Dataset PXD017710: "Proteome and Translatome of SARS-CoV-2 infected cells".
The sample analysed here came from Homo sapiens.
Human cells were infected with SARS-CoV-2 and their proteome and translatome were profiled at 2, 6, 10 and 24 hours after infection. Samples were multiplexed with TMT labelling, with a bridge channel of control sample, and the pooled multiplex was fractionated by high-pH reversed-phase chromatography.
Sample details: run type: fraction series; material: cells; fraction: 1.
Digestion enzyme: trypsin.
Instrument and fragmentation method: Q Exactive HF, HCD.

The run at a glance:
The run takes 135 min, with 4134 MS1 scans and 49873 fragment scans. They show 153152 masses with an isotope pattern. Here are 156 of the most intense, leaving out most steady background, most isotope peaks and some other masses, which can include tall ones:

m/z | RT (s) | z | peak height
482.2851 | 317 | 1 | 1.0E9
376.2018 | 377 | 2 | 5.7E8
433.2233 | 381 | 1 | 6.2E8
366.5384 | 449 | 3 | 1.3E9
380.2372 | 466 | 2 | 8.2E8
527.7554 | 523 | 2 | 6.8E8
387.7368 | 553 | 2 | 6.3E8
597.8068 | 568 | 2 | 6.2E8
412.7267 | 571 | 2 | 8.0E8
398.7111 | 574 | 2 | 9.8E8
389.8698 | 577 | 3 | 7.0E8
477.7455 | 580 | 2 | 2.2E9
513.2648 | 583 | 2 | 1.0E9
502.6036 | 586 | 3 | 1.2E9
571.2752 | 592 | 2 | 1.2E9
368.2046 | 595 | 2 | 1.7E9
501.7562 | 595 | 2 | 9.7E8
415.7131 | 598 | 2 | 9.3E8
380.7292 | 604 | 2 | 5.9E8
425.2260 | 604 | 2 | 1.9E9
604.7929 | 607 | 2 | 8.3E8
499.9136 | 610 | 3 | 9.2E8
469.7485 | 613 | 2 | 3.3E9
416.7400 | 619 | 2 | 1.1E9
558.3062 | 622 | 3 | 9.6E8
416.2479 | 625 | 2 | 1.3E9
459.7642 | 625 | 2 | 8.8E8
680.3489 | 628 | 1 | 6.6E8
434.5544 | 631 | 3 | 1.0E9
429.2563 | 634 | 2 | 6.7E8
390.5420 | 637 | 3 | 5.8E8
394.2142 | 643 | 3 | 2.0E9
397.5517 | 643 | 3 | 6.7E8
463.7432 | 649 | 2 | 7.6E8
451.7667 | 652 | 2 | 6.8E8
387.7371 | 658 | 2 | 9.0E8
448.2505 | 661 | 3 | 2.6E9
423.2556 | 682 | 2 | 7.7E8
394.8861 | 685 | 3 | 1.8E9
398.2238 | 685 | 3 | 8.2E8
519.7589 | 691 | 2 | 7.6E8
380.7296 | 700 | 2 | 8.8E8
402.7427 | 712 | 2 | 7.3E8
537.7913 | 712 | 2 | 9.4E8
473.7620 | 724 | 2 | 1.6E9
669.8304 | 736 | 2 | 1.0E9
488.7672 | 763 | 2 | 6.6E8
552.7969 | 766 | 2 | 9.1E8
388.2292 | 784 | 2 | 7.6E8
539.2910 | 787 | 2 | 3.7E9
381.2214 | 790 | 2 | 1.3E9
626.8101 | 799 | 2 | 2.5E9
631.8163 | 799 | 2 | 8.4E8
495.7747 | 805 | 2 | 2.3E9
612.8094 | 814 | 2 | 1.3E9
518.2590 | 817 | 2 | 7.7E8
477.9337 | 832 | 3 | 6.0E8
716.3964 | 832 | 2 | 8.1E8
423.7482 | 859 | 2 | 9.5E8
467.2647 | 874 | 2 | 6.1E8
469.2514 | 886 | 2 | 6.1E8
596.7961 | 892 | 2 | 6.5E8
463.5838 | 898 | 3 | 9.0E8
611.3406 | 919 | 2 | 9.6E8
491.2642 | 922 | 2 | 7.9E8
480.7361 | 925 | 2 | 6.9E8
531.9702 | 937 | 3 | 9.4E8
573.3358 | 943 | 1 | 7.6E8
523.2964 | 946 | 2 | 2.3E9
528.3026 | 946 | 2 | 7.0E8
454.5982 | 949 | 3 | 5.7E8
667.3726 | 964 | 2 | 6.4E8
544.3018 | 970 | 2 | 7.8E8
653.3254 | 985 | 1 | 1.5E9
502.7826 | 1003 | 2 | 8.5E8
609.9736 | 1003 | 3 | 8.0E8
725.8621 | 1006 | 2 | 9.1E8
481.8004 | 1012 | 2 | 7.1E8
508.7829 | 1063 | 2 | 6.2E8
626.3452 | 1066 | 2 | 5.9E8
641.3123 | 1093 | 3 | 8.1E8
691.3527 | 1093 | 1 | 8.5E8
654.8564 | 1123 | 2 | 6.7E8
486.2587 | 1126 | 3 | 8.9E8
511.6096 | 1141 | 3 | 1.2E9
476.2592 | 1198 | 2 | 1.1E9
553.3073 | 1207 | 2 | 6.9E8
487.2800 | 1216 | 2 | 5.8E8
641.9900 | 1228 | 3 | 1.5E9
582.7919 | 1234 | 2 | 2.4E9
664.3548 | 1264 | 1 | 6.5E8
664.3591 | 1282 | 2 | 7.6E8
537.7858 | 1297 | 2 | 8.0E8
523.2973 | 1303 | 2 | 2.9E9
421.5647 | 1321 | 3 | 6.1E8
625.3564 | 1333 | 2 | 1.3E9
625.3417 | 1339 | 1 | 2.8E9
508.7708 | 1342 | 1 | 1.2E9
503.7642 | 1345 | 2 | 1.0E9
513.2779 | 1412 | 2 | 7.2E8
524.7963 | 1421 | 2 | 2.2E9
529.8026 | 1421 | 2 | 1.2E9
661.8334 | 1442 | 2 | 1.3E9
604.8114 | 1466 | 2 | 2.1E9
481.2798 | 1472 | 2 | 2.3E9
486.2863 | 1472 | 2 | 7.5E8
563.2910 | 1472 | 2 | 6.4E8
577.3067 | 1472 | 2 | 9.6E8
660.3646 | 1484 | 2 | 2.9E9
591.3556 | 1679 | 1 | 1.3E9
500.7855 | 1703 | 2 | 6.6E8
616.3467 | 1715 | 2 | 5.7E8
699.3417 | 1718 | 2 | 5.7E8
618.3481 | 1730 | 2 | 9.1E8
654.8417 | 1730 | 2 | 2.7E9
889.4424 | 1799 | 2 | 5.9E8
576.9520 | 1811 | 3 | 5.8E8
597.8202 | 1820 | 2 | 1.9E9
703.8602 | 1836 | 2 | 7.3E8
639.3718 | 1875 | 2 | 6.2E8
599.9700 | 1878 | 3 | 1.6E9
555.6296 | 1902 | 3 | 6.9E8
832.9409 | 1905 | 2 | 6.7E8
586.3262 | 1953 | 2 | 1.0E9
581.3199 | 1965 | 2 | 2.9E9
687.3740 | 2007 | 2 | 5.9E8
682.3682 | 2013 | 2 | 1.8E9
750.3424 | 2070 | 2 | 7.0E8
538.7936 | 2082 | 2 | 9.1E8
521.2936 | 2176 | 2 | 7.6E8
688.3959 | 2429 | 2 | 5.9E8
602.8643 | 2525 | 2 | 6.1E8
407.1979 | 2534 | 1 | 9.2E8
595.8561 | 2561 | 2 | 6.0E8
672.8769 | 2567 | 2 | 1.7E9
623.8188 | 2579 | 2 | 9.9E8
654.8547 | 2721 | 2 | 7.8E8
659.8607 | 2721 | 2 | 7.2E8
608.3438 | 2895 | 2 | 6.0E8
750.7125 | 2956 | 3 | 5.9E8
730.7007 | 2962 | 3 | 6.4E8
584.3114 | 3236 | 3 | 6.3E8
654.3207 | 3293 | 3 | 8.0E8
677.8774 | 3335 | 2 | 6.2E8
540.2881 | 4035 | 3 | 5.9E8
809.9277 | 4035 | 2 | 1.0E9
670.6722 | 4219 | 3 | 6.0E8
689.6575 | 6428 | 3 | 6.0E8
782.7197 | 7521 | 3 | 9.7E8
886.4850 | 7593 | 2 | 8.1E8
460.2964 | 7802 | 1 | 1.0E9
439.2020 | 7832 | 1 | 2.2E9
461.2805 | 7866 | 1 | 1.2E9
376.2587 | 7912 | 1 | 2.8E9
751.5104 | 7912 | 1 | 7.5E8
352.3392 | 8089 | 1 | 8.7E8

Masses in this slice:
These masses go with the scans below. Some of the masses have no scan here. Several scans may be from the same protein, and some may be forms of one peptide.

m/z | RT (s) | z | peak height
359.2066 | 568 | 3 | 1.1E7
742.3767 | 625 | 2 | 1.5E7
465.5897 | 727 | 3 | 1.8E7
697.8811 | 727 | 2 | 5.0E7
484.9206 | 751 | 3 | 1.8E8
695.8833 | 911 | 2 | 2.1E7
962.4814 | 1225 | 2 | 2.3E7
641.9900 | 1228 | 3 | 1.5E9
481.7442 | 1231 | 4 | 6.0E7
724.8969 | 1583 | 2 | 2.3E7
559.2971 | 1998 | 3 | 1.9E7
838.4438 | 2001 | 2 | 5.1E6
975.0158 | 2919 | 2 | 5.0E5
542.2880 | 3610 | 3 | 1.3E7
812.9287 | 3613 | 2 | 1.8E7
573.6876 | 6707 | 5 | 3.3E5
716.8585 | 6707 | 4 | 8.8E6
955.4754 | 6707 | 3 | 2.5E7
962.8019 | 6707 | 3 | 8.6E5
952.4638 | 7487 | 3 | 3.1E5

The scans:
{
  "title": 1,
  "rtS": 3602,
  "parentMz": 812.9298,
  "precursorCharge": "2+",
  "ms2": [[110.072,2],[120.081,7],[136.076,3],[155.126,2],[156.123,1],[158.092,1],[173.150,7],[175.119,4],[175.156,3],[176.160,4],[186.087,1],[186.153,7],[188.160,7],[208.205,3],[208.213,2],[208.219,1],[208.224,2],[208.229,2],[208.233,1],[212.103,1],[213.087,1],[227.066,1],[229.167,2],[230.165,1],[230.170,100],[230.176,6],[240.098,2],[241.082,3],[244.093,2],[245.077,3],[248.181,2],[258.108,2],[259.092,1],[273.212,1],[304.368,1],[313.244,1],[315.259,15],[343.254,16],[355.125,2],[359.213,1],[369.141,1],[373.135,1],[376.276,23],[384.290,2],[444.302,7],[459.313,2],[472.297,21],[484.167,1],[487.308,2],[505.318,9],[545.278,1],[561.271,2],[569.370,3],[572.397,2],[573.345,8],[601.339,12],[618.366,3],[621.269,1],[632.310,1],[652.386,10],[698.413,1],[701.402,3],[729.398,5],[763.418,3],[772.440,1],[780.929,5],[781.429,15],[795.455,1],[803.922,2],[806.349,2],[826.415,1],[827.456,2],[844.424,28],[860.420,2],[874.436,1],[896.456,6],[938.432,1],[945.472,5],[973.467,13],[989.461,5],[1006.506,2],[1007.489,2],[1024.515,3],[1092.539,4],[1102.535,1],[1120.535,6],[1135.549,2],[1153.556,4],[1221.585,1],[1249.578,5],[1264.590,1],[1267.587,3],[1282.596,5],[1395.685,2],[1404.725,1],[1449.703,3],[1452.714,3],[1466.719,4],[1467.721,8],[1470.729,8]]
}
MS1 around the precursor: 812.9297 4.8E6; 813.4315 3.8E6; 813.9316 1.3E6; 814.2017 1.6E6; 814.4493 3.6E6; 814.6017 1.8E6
Assignment: [+229.1629]-LEEQDEFEK[+229.1629]
ID confidence: 0.99
Alternatives: -
Ion assignments:
120.08  imm F
227.07  internal DE-H2O
230.17  whole tag
240.10  internal EQ-H2O
241.08  internal EE-H2O
244.09  internal QD
245.08  internal DE
258.11  internal EQ
259.09  internal EE
315.26  a1
343.25  b1
355.13  internal EQD-H2O
373.14  internal EQD
376.28  y1
444.30  a2
472.30  b2
487.31  y2-H2O
505.32  y2
573.35  a3
601.34  b3
652.39  y3
701.40  a4
729.40  b4
763.42  y4-H2O
781.43  y4
803.92  parent-H2O++
826.42  b5-H2O
844.42  b5
896.46  y5
945.47  a6
973.47  b6
1006.51  y6-H2O
1007.49  y6-NH3
1024.52  y6
1092.54  a7
1120.54  b7
1135.55  y7-H2O
1153.56  y7
1221.59  a8
1249.58  b8
1264.59  y8-H2O
1282.60  y8

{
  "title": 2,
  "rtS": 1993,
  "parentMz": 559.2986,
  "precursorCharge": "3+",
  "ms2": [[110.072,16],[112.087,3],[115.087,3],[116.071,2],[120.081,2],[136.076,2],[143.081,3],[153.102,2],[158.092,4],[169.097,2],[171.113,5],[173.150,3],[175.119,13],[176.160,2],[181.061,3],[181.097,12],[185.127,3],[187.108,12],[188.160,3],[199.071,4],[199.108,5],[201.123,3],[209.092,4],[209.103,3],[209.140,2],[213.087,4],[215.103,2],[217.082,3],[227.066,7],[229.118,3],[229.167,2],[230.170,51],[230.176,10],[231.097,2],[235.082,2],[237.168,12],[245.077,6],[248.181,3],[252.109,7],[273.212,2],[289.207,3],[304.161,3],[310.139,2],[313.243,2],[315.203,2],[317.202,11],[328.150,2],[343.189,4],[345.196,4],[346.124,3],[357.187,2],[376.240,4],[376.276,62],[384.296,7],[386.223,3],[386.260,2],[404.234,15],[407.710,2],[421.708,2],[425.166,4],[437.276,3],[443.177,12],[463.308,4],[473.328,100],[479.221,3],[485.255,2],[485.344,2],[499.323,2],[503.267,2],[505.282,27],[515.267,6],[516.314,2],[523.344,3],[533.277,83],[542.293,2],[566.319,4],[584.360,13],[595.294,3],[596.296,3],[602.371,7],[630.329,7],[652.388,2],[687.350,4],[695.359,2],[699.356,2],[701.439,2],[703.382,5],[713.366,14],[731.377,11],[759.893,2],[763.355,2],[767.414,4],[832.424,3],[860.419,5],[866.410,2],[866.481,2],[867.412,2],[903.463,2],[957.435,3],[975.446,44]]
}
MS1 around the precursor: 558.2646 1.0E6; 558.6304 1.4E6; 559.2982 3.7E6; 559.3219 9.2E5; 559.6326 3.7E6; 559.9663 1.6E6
Assignment: [+229.1629]-SSEPTEDVEPK[+229.1629]
ID confidence: 0.99
Alternatives: -
Ion assignments:
171.11  internal PT-CO
181.10  internal PT-H2O
187.11  internal DV-CO
199.07  internal SE-H2O
199.11  internal PT
201.12  internal VE-CO
213.09  internal TE-H2O
215.10  internal DV
217.08  internal SE
227.07  internal ED-H2O
229.12  internal VE
230.17  whole tag
231.10  internal TE
237.17  y2++
245.08  internal ED
289.21  a1
310.14  internal EPT-H2O
317.20  b1
328.15  internal EPT
346.12  internal TED
376.24  a2
376.28  y1
386.22  b2-H2O
404.23  b2
443.18  internal PTED
473.33  y2
505.28  a3
515.27  b3-H2O
533.28  b3
584.36  y3-H2O
602.37  y3
630.33  b4
701.44  y4
703.38  a5
713.37  b5-H2O
731.38  b5
832.42  a6
860.42  b6
957.44  b7-H2O
975.45  b7

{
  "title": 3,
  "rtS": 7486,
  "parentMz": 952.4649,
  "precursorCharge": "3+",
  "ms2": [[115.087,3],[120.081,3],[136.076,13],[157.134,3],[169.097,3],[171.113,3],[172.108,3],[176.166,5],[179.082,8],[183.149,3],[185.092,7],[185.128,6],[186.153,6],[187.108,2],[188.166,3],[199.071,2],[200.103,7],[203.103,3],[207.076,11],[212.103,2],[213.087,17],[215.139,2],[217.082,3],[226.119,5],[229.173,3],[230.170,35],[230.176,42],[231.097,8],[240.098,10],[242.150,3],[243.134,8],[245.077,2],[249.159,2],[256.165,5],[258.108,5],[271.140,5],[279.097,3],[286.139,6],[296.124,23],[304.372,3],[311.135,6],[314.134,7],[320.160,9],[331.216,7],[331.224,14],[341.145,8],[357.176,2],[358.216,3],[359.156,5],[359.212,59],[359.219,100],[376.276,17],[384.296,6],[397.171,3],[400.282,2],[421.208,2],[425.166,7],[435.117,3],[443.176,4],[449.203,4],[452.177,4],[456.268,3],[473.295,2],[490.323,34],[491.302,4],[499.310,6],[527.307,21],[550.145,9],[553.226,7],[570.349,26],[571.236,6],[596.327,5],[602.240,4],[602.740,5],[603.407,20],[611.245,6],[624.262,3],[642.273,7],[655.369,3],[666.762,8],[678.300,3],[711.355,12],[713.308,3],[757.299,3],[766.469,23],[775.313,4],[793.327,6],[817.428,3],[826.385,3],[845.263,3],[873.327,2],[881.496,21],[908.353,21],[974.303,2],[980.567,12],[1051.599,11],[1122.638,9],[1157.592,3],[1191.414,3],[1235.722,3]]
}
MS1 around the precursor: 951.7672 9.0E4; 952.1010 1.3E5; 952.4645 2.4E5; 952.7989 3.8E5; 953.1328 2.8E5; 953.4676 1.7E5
Assignment: [+229.1629]-EPAC[+47.9847]DDPDTEQAALAAVDYINK[+229.1629]
ID confidence: 0.90
Alternatives: -
Ion assignments:
136.08  imm Y
230.17  whole tag
242.15  internal AAV
256.17  internal AAL
271.14  internal QAA
286.14  internal AVD
296.12  internal PDT-H2O
314.13  internal PDT
331.22  a1
341.15  internal TEQ-H2O
357.18  internal AAVD
359.16  internal TEQ
359.21  b1
376.28  y1
435.12  internal PAC[+47.9847]D
443.18  internal PDTE
449.20  internal AVDY
456.27  b2
473.30  y2-NH3
490.32  y2
499.31  a3
527.31  b3
550.15  internal PAC[+47.9847]DD
571.24  internal PDTEQ
603.41  y3
642.27  internal PDTEQA
678.30  b4
766.47  y4
775.31  b5-H2O
793.33  b5
881.50  y5
908.35  b6
980.57  y6
1051.60  y7
1122.64  y8
1235.72  y9

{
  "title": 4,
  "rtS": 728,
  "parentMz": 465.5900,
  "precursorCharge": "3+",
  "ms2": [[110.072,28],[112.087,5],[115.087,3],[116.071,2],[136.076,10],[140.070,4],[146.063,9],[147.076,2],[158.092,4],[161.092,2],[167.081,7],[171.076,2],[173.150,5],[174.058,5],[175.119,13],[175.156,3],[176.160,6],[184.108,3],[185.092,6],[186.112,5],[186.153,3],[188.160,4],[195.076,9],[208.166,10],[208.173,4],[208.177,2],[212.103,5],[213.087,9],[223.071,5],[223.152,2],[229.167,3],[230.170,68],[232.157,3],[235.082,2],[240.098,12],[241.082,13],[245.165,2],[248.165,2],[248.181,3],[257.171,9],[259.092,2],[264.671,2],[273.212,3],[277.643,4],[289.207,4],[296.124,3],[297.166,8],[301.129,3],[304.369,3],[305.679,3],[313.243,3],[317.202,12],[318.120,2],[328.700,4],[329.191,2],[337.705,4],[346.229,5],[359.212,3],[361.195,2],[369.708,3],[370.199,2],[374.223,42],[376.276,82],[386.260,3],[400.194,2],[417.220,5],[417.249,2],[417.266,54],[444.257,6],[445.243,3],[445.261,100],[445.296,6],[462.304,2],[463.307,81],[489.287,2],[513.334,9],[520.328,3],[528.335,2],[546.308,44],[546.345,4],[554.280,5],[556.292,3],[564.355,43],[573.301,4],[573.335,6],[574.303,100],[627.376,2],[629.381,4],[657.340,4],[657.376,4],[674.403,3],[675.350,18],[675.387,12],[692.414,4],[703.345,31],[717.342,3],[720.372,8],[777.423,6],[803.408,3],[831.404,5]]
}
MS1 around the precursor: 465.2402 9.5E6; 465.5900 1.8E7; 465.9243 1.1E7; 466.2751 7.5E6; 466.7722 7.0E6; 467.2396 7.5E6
Assignment: [+229.1629]-SGAEEQTSK[+229.1629]
ID confidence: 0.99
Alternatives: -
Ion assignments:
223.15  y2-H2O++
230.17  whole tag
232.16  y2++
241.08  internal EE-H2O
259.09  internal EE
289.21  a1
317.20  b1
337.71  y4-H2O++
346.23  a2
374.22  b2
376.28  y1
417.27  a3
445.26  b3
445.30  y2-H2O
463.31  y2
546.31  a4
546.35  y3-H2O
556.29  b4-H2O
564.36  y3
574.30  b4
674.40  y4-H2O
675.35  a5
675.39  y4-NH3
692.41  y4
703.35  b5
803.41  a6
831.40  b6

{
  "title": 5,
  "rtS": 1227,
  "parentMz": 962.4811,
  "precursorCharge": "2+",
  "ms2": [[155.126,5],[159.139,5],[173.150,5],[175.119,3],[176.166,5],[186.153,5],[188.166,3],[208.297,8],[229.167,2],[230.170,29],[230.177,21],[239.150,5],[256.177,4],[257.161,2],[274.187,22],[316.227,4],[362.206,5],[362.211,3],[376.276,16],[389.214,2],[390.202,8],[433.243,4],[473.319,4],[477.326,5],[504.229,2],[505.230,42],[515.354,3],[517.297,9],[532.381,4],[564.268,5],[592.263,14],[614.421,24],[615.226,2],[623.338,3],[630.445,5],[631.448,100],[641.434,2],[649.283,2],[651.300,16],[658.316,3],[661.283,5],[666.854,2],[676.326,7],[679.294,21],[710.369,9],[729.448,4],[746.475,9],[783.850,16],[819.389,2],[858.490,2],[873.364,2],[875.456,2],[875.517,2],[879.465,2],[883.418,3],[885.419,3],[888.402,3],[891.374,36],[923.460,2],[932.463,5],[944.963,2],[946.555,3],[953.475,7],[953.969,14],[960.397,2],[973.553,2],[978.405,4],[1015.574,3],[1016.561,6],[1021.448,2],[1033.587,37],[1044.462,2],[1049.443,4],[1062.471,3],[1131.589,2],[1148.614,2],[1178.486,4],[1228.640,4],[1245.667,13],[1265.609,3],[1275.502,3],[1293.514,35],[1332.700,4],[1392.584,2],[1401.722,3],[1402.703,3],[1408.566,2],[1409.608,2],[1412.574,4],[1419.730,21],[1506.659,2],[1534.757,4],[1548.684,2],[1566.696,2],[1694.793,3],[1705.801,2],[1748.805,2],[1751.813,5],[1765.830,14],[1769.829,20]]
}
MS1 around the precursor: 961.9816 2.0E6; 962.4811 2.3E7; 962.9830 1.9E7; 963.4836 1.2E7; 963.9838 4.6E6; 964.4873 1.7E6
Assignment: [+229.1629]-C[+57.0215]DSSPDSAEDVRK[+229.1629]
ID confidence: 0.99
Alternatives: -
Ion assignments:
230.17  whole tag
256.18  internal VR
362.21  a1
376.28  y1
390.20  b1
505.23  b2
515.35  y2-NH3
517.30  y7++
532.38  y2
564.27  a3
592.26  b3
614.42  y3-NH3
615.23  internal PDSAED
623.34  y9++
631.45  y3
651.30  a4
661.28  b4-H2O
666.85  y10++
679.29  b4
710.37  y11++
729.45  y4-NH3
746.48  y4
858.49  y5-NH3
873.36  b6-H2O
875.52  y5
891.37  b6
946.56  y6
953.48  parent-H2O++
953.97  parent-NH3++
960.40  b7-H2O
978.41  b7
1015.57  y7-H2O
1016.56  y7-NH3
1021.45  a8
1033.59  y7
1049.44  b8
1131.59  y8-NH3
1148.61  y8
1178.49  b9
1228.64  y9-NH3
1245.67  y9
1275.50  b10-H2O
1293.51  b10
1332.70  y10
1392.58  b11
1401.72  y11-H2O
1402.70  y11-NH3
1419.73  y11
1534.76  y12
1548.68  b12

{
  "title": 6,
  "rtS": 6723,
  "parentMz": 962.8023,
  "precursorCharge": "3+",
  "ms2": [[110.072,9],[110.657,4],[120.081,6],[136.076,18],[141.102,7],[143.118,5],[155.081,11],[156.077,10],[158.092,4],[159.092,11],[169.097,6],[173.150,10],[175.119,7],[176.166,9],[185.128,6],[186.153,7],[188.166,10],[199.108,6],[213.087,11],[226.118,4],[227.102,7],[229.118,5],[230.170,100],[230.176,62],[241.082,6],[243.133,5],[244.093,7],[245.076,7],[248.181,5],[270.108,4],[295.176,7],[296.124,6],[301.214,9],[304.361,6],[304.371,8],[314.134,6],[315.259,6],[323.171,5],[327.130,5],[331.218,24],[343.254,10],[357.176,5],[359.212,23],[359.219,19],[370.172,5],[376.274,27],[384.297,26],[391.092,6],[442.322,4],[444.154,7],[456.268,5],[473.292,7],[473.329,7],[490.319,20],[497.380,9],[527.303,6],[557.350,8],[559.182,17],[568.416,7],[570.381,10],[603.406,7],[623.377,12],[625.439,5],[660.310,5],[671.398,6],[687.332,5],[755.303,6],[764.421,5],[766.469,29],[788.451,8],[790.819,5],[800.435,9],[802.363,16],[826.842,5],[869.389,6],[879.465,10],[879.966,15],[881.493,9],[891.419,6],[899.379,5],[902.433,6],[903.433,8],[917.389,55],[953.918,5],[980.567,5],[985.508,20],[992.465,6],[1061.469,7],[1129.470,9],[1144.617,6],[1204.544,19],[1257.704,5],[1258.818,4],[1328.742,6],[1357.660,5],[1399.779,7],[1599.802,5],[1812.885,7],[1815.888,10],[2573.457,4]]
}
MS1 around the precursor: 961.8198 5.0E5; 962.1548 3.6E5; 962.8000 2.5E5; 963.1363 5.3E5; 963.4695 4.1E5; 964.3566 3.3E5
Assignment: unidentified

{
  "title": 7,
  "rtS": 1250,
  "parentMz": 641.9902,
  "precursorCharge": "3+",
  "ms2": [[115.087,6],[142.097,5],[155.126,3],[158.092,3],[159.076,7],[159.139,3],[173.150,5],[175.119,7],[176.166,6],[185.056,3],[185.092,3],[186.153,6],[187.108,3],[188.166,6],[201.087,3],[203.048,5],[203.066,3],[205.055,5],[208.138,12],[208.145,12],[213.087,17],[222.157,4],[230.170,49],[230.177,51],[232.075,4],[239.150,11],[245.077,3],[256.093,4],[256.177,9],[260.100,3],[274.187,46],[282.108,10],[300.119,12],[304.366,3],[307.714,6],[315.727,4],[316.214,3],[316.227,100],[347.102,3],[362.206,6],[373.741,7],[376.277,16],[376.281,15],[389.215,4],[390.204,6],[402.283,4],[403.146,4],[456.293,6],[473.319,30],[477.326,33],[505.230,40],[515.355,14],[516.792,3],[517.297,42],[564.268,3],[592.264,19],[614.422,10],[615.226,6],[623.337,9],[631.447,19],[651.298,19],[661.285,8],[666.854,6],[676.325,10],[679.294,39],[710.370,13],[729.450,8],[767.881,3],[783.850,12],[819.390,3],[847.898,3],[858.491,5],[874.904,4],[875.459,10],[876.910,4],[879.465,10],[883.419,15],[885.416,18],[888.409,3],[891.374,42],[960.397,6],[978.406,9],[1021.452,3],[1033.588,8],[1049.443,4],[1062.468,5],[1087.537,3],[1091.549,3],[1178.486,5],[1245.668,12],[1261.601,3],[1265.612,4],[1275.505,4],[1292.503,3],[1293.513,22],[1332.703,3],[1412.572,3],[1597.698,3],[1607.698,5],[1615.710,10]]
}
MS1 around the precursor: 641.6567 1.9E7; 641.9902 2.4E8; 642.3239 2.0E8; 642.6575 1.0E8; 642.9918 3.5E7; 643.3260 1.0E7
The same neutral mass as scan 5, at another charge and at about the same time. The peaks in common include that scan's y3, y7, y7++, y9, y9++, y10, y10++ and y11++.
Assignment: [+229.1629]-C[+57.0215]DSSPDSAEDVRK[+229.1629]
ID confidence: 0.99
Alternatives: -
Ion assignments:
159.08  internal SA
185.06  internal DS-H2O
185.09  internal SP
201.09  internal AE
203.07  internal DS
213.09  internal PD
230.17  whole tag
245.08  internal ED
256.18  internal VR
282.11  internal SPD-H2O
300.12  internal SPD
307.71  y3-NH3++
316.23  y3++
362.21  a1
373.74  y4++
376.28  y1
390.20  b1
403.15  internal DSAE
505.23  b2
515.36  y2-NH3
517.30  y7++
564.27  a3
592.26  b3
614.42  y3-NH3
615.23  internal PDSAED
623.34  y9++
631.45  y3
651.30  a4
661.29  b4-H2O
666.85  y10++
679.29  b4
710.37  y11++
729.45  y4-NH3
767.88  y12++
858.49  y5-NH3
891.37  b6
960.40  b7-H2O
978.41  b7
1021.45  a8
1033.59  y7
1049.44  b8
1178.49  b9
1245.67  y9
1275.51  b10-H2O
1293.51  b10
1332.70  y10

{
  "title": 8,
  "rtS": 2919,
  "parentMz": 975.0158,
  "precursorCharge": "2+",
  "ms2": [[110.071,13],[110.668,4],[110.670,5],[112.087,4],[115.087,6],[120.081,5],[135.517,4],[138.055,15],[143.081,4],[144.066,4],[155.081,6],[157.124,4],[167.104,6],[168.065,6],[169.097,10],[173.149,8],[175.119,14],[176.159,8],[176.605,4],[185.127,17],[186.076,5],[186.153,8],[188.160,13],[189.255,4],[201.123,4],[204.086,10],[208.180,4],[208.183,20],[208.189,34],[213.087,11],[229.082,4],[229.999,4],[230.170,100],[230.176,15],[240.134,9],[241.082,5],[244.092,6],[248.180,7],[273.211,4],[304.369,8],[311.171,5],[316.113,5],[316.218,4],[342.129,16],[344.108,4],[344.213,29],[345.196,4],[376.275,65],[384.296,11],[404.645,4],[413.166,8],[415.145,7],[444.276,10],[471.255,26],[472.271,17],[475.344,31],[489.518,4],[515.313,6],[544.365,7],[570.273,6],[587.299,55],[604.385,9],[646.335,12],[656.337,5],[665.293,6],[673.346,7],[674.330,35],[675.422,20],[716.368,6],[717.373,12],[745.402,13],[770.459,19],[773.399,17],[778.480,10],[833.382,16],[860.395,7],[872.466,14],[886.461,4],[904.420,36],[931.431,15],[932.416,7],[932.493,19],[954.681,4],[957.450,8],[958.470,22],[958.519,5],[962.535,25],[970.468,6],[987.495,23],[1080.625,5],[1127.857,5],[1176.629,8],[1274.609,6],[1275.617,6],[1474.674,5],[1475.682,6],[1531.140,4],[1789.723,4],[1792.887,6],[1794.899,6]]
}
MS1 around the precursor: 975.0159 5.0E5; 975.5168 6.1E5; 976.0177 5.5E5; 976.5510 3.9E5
Assignment: [+229.1629]-NQDSVVN[+0.9840]GTEAEVK[+229.1629]
ID confidence: 0.99
Alternatives: -
Ion assignments:
230.17  whole tag
316.22  a1
344.21  b1
376.28  y1
444.28  a2
472.27  b2
475.34  y2
570.27  b3-NH3
587.30  b3
604.39  y3
646.34  a4
674.33  b4
675.42  y4
745.40  a5
773.40  b5
872.47  b6
962.54  y7
970.47  b7-NH3
987.50  b7
1176.63  y9
1274.61  b10
1275.62  b10 isotope
1474.67  b12
1475.68  b12 isotope

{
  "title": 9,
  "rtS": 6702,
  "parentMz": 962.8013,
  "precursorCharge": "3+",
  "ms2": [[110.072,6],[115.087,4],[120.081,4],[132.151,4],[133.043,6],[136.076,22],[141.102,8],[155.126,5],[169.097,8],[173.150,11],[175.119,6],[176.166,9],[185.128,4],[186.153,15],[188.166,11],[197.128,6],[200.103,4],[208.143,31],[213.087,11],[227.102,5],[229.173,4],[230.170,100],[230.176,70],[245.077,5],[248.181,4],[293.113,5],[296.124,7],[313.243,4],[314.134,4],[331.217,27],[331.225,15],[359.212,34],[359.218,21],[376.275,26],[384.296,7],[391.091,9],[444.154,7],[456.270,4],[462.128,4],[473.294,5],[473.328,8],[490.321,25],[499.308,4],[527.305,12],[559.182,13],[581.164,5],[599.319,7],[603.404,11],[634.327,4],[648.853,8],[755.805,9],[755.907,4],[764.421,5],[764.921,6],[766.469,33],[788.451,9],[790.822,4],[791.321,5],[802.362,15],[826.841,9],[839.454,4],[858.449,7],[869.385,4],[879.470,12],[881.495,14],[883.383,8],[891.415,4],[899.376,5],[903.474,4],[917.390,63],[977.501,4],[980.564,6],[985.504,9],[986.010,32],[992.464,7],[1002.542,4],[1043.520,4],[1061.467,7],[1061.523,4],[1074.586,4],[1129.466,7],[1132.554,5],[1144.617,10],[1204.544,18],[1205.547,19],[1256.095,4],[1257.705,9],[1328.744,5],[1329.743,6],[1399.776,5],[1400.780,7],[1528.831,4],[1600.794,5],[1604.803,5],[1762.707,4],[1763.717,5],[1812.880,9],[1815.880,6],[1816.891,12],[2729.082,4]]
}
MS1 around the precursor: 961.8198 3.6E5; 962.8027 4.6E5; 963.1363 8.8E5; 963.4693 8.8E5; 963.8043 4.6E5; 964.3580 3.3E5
Against scan 3, the neutral mass is about 31.01 Da heavier. Shared peaks include that scan's b1, b2, b3, y1, y2, y3 and y4.
Assignment: [+229.1629]-EPAC[+57.0215]DDPDTEQAALAAVDYINK[+229.1629] plus a sodium ion in place of a proton (+21.982 Da), site not determined
ID confidence: 0.90
Alternatives: -
Ion assignments:
133.04  imm C(cam)
136.08  imm Y
230.17  whole tag
296.12  internal PDT-H2O
314.13  internal PDT
331.22  a1
359.21  b1
376.28  y1
391.09  internal C[+57.0215]DD
444.15  internal PAC[+57.0215]D
456.27  b2
462.13  internal AC[+57.0215]DD
473.29  y2-NH3
490.32  y2
499.31  a3
527.31  b3
559.18  internal PAC[+57.0215]DD
603.40  y3
755.91  y12-NH3++
764.42  y12++
764.92  y12++ isotope
766.47  y4
802.36  b5
879.47  y14++
899.38  b6-H2O
903.47  y5
917.39  b6
985.50  y16++
1002.54  y6
1129.47  b8
1144.62  y8
1256.10  y21-NH3++
1257.71  y9
1328.74  y10
1329.74  y10 isotope
1399.78  y11
1400.78  y11 isotope

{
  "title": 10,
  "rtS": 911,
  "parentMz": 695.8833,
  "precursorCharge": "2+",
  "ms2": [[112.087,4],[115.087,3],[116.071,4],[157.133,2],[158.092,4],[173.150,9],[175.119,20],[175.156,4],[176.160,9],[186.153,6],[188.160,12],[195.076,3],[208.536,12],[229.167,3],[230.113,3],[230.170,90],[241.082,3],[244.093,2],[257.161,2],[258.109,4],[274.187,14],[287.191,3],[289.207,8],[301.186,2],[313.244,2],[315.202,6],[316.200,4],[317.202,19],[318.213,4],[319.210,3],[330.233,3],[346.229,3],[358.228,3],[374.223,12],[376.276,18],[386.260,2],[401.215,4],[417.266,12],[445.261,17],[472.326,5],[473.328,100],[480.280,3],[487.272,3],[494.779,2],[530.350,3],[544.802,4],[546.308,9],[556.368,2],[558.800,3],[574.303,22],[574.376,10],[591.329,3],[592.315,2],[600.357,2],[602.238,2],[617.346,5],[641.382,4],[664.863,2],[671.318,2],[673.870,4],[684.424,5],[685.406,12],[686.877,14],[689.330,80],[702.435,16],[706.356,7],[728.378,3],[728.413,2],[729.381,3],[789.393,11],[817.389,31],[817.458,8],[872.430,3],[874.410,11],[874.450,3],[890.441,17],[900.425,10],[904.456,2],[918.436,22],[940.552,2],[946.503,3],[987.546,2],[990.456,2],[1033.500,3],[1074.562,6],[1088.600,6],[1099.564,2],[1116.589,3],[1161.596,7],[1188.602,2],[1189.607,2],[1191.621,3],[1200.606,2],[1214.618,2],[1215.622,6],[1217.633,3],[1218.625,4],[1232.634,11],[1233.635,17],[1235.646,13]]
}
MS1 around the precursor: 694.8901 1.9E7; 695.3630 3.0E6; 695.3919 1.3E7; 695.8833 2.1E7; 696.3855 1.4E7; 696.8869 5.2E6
Assignment: [+229.1629]-SGAEDQTPK[+229.1629]
ID confidence: 0.99
Alternatives: -
Ion assignments:
230.11  internal QT
230.17  whole tag
244.09  internal DQ
258.11  internal GAE
289.21  a1
317.20  b1
346.23  a2
374.22  b2
376.28  y1
417.27  a3
445.26  b3
473.33  y2
546.31  a4
556.37  y3-H2O
574.30  b4
574.38  y3
671.32  b5-H2O
684.42  y4-H2O
685.41  y4-NH3
686.88  parent-H2O++
689.33  b5
702.44  y4
789.39  a6
817.39  b6
817.46  y5
890.44  a7
900.43  b7-H2O
918.44  b7
946.50  y6
1074.56  y8

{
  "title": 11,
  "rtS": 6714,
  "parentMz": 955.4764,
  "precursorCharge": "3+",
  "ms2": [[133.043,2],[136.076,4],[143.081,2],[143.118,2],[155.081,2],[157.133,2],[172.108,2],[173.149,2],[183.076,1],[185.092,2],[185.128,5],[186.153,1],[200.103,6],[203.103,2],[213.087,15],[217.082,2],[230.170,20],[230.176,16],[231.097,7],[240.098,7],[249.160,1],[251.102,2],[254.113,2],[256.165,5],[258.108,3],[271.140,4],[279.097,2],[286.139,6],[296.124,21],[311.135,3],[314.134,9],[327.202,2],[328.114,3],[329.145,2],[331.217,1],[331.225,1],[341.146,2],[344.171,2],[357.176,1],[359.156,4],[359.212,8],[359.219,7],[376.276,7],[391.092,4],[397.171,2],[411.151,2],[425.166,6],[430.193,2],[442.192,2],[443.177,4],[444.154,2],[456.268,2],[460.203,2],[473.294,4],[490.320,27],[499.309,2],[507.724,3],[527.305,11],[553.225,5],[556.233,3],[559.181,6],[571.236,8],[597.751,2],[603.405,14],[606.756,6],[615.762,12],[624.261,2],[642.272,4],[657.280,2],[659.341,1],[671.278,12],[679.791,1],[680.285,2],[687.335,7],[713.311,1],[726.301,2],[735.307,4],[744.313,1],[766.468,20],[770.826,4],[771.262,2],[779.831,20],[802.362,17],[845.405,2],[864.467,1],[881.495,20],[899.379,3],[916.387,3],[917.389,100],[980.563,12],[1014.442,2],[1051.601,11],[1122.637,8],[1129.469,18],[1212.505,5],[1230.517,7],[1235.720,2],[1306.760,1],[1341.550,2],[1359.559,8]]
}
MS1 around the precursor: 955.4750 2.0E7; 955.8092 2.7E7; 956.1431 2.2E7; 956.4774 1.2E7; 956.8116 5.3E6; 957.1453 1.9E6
Against scan 3, this peptide measures about 9.03 Da heavier. Shared peaks include that scan's y2, y3, y4, y5, y6, y7, y8 and y9. Shifted by that mass: that scan's b4 to 687.34, b5 to 802.36, b6 to 917.39.
Assignment: [+229.1629]-EPAC[+57.0215]DDPDTEQAALAAVDYINK[+229.1629]
ID confidence: 0.99
Alternatives: -
Ion assignments:
133.04  imm C(cam)
136.08  imm Y
143.08  internal AA
157.13  internal AL-CO
172.11  internal QA-CO
185.09  internal DP-CO
185.13  internal AL
200.10  internal QA
203.10  internal TE-CO
213.09  internal DP
217.08  internal DT
230.17  whole tag
231.10  internal TE
240.10  internal EQ-H2O
251.10  internal DY-CO
256.17  internal AAL
258.11  internal EQ
271.14  internal QAA
279.10  internal DY
286.14  internal AVD
296.12  internal PDT-H2O
311.14  internal EQA-H2O
314.13  internal PDT
327.20  internal AALA
328.11  internal DDP
329.15  internal EQA
331.22  a1
341.15  internal TEQ-H2O
357.18  internal AAVD
359.16  internal TEQ
359.21  b1
376.28  y1
391.09  internal C[+57.0215]DD
430.19  internal TEQA
443.18  internal PDTE
444.15  internal PAC[+57.0215]D
456.27  b2
473.29  y2-NH3
490.32  y2
499.31  a3
527.31  b3
559.18  internal PAC[+57.0215]DD
571.24  internal PDTEQ
603.41  y3
642.27  internal PDTEQA
659.34  a4
687.34  b4
766.47  y4
802.36  b5
864.47  y5-NH3
881.50  y5
899.38  b6-H2O
917.39  b6
980.56  y6
1014.44  b7
1051.60  y7
1122.64  y8
1129.47  b8
1212.51  b9-H2O
1230.52  b9
1235.72  y9
1306.76  y10
1341.55  b10-H2O
1359.56  b10

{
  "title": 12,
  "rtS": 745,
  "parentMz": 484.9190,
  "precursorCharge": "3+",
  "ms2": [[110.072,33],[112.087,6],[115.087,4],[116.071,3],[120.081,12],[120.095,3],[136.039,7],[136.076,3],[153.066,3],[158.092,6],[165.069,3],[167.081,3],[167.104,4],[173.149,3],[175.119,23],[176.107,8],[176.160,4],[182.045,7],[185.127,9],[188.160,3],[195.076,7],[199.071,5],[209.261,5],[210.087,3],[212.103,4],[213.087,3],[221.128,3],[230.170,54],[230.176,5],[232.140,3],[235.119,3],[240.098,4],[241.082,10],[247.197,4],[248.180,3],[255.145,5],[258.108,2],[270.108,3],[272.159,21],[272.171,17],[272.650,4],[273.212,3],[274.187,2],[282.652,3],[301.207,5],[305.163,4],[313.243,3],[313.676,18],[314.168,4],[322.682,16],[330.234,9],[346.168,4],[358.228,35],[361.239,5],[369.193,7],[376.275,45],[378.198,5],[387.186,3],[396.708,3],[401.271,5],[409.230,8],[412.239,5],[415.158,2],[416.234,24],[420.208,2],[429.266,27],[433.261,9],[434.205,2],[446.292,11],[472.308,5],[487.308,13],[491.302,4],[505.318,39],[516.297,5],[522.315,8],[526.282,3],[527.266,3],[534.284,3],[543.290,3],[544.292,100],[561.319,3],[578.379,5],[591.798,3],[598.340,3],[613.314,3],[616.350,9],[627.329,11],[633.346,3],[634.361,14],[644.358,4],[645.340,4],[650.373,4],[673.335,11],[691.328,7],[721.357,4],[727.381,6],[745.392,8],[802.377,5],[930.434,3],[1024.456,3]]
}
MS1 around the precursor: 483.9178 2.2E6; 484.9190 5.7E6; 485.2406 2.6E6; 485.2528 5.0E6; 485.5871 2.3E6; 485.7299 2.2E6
Assignment: [+229.1629]-QADM[+15.9949]QEEK[+229.1629]
ID confidence: 0.99
Alternatives: -
Ion assignments:
230.17  whole tag
330.23  a1
358.23  b1
376.28  y1
401.27  a2
412.24  b2-NH3
429.27  b2
487.31  y2-H2O
505.32  y2
516.30  a3
526.28  b3-H2O
527.27  b3-NH3
544.29  b3
616.35  y3-H2O
627.33  b4-CH4SO
634.36  y3
691.33  b4
745.39  y4-NH3
Another precursor seems to contribute: [+229.1629]-ADQEEQIHPR (3+, m/z 484.59): y1 175.12, y2 272.17, y3 409.23, b2 416.23, y4 522.32, y5 650.37, b4 673.34, b5 802.38, b6 930.43

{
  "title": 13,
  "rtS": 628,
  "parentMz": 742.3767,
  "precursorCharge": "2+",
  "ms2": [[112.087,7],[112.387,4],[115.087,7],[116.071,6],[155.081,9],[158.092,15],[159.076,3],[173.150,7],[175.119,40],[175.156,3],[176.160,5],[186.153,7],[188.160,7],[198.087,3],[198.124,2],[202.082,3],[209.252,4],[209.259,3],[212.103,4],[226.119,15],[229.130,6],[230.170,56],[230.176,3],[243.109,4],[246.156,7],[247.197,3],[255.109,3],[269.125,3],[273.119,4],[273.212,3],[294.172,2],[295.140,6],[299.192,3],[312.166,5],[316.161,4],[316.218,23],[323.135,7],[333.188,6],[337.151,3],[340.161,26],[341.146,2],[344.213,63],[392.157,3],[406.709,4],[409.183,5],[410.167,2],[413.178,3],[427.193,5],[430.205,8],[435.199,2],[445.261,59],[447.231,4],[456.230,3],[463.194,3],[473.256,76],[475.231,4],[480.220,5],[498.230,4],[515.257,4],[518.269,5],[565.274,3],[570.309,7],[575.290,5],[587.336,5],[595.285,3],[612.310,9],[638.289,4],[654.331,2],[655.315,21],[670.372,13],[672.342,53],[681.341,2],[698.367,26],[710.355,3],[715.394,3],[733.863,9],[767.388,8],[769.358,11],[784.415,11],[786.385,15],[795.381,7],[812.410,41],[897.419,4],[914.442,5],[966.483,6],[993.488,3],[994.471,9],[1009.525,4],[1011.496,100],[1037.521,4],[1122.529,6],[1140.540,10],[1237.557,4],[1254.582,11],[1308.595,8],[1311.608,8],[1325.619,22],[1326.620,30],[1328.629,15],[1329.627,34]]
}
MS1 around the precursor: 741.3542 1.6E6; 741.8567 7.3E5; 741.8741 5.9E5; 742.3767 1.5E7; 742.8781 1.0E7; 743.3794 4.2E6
Assignment: [+229.1629]-NEPQNPGANSAR
ID confidence: 0.99
Alternatives: -
Ion assignments:
112.09  imm R-NH3
155.08  internal PG
158.09  y1-NH3
159.08  internal SA
175.12  y1
198.12  internal PQ-CO
202.08  internal NS
212.10  internal NP
226.12  internal PQ
229.13  y2-NH3
230.17  whole tag
243.11  internal QN
246.16  y2
255.11  internal ANS-H2O
269.13  internal NPG
273.12  internal ANS
316.16  y3-NH3
316.22  a1
333.19  y3
340.16  internal PQN
344.21  b1
427.19  internal PGANS
430.21  y4-NH3
445.26  a2
447.23  y4
456.23  b2-NH3
473.26  b2
498.23  internal PGANSA
518.27  y5
565.27  internal PQNPGA
570.31  b3
575.29  y6
654.33  y7-H2O
655.32  y7-NH3
670.37  a4
672.34  y7
681.34  b4-NH3
698.37  b4
733.86  parent-NH3++
769.36  y8-NH3
784.42  a5
786.39  y8
795.38  b5-NH3
812.41  b5
897.42  y9-NH3
914.44  y9
966.48  b7
993.49  y10-H2O
994.47  y10-NH3
1009.53  a8
1011.50  y10
1037.52  b8
1122.53  y11-H2O
1140.54  y11

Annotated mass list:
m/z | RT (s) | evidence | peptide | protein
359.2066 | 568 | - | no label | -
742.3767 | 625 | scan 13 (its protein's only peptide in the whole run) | [+229.1629]-NEPQNPGANSAR | RAB5A (rests on one peptide)
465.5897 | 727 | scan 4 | [+229.1629]-SGAEEQTSK[+229.1629] | TGOLN2
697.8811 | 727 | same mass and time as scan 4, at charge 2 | [+229.1629]-SGAEEQTSK[+229.1629] | TGOLN2
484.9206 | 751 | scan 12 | [+229.1629]-QADM[+15.9949]QEEK[+229.1629] | NPEPPS
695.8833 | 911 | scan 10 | [+229.1629]-SGAEDQTPK[+229.1629] | TGOLN2
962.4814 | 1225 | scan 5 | [+229.1629]-C[+57.0215]DSSPDSAEDVRK[+229.1629] | AHSG of Bos taurus, a contaminant
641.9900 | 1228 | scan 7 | [+229.1629]-C[+57.0215]DSSPDSAEDVRK[+229.1629] | AHSG of Bos taurus, a contaminant
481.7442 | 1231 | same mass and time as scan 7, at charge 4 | [+229.1629]-C[+57.0215]DSSPDSAEDVRK[+229.1629] | AHSG of Bos taurus, a contaminant
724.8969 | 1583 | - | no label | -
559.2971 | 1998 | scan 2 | [+229.1629]-SSEPTEDVEPK[+229.1629] | TGOLN2
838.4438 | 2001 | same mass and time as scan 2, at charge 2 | [+229.1629]-SSEPTEDVEPK[+229.1629] | TGOLN2
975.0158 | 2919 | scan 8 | [+229.1629]-NQDSVVN[+0.9840]GTEAEVK[+229.1629] | STRN
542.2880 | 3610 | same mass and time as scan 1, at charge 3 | [+229.1629]-LEEQDEFEK[+229.1629] | SACM1L
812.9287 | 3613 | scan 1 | [+229.1629]-LEEQDEFEK[+229.1629] | SACM1L
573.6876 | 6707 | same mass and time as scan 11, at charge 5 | [+229.1629]-EPAC[+57.0215]DDPDTEQAALAAVDYINK[+229.1629] | AHSG of Bos taurus, a contaminant
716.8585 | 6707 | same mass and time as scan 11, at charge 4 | [+229.1629]-EPAC[+57.0215]DDPDTEQAALAAVDYINK[+229.1629] | AHSG of Bos taurus, a contaminant
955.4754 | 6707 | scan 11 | [+229.1629]-EPAC[+57.0215]DDPDTEQAALAAVDYINK[+229.1629] | AHSG of Bos taurus, a contaminant
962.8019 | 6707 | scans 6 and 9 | [+229.1629]-EPAC[+57.0215]DDPDTEQAALAAVDYINK[+229.1629] plus a sodium ion in place of a proton (+21.982 Da), site not determined | AHSG of Bos taurus, a contaminant
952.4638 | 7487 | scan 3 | [+229.1629]-EPAC[+47.9847]DDPDTEQAALAAVDYINK[+229.1629] | AHSG of Bos taurus, a contaminant

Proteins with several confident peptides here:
- Scans 2, 4 and 10: 3 peptides of Trans-Golgi network integral membrane protein 2 (TGOLN2, O43493). These scans cover residues 196-204, 238-246 and 314-324 of its 437 residues.
- Scans 3, 5, 7, 9 and 11: 2 peptides of Alpha-2-HS-glycoprotein (AHSG, P12763, Bos taurus), a common contaminant. These scans cover residues 29-50 and 132-144 of its 359 residues.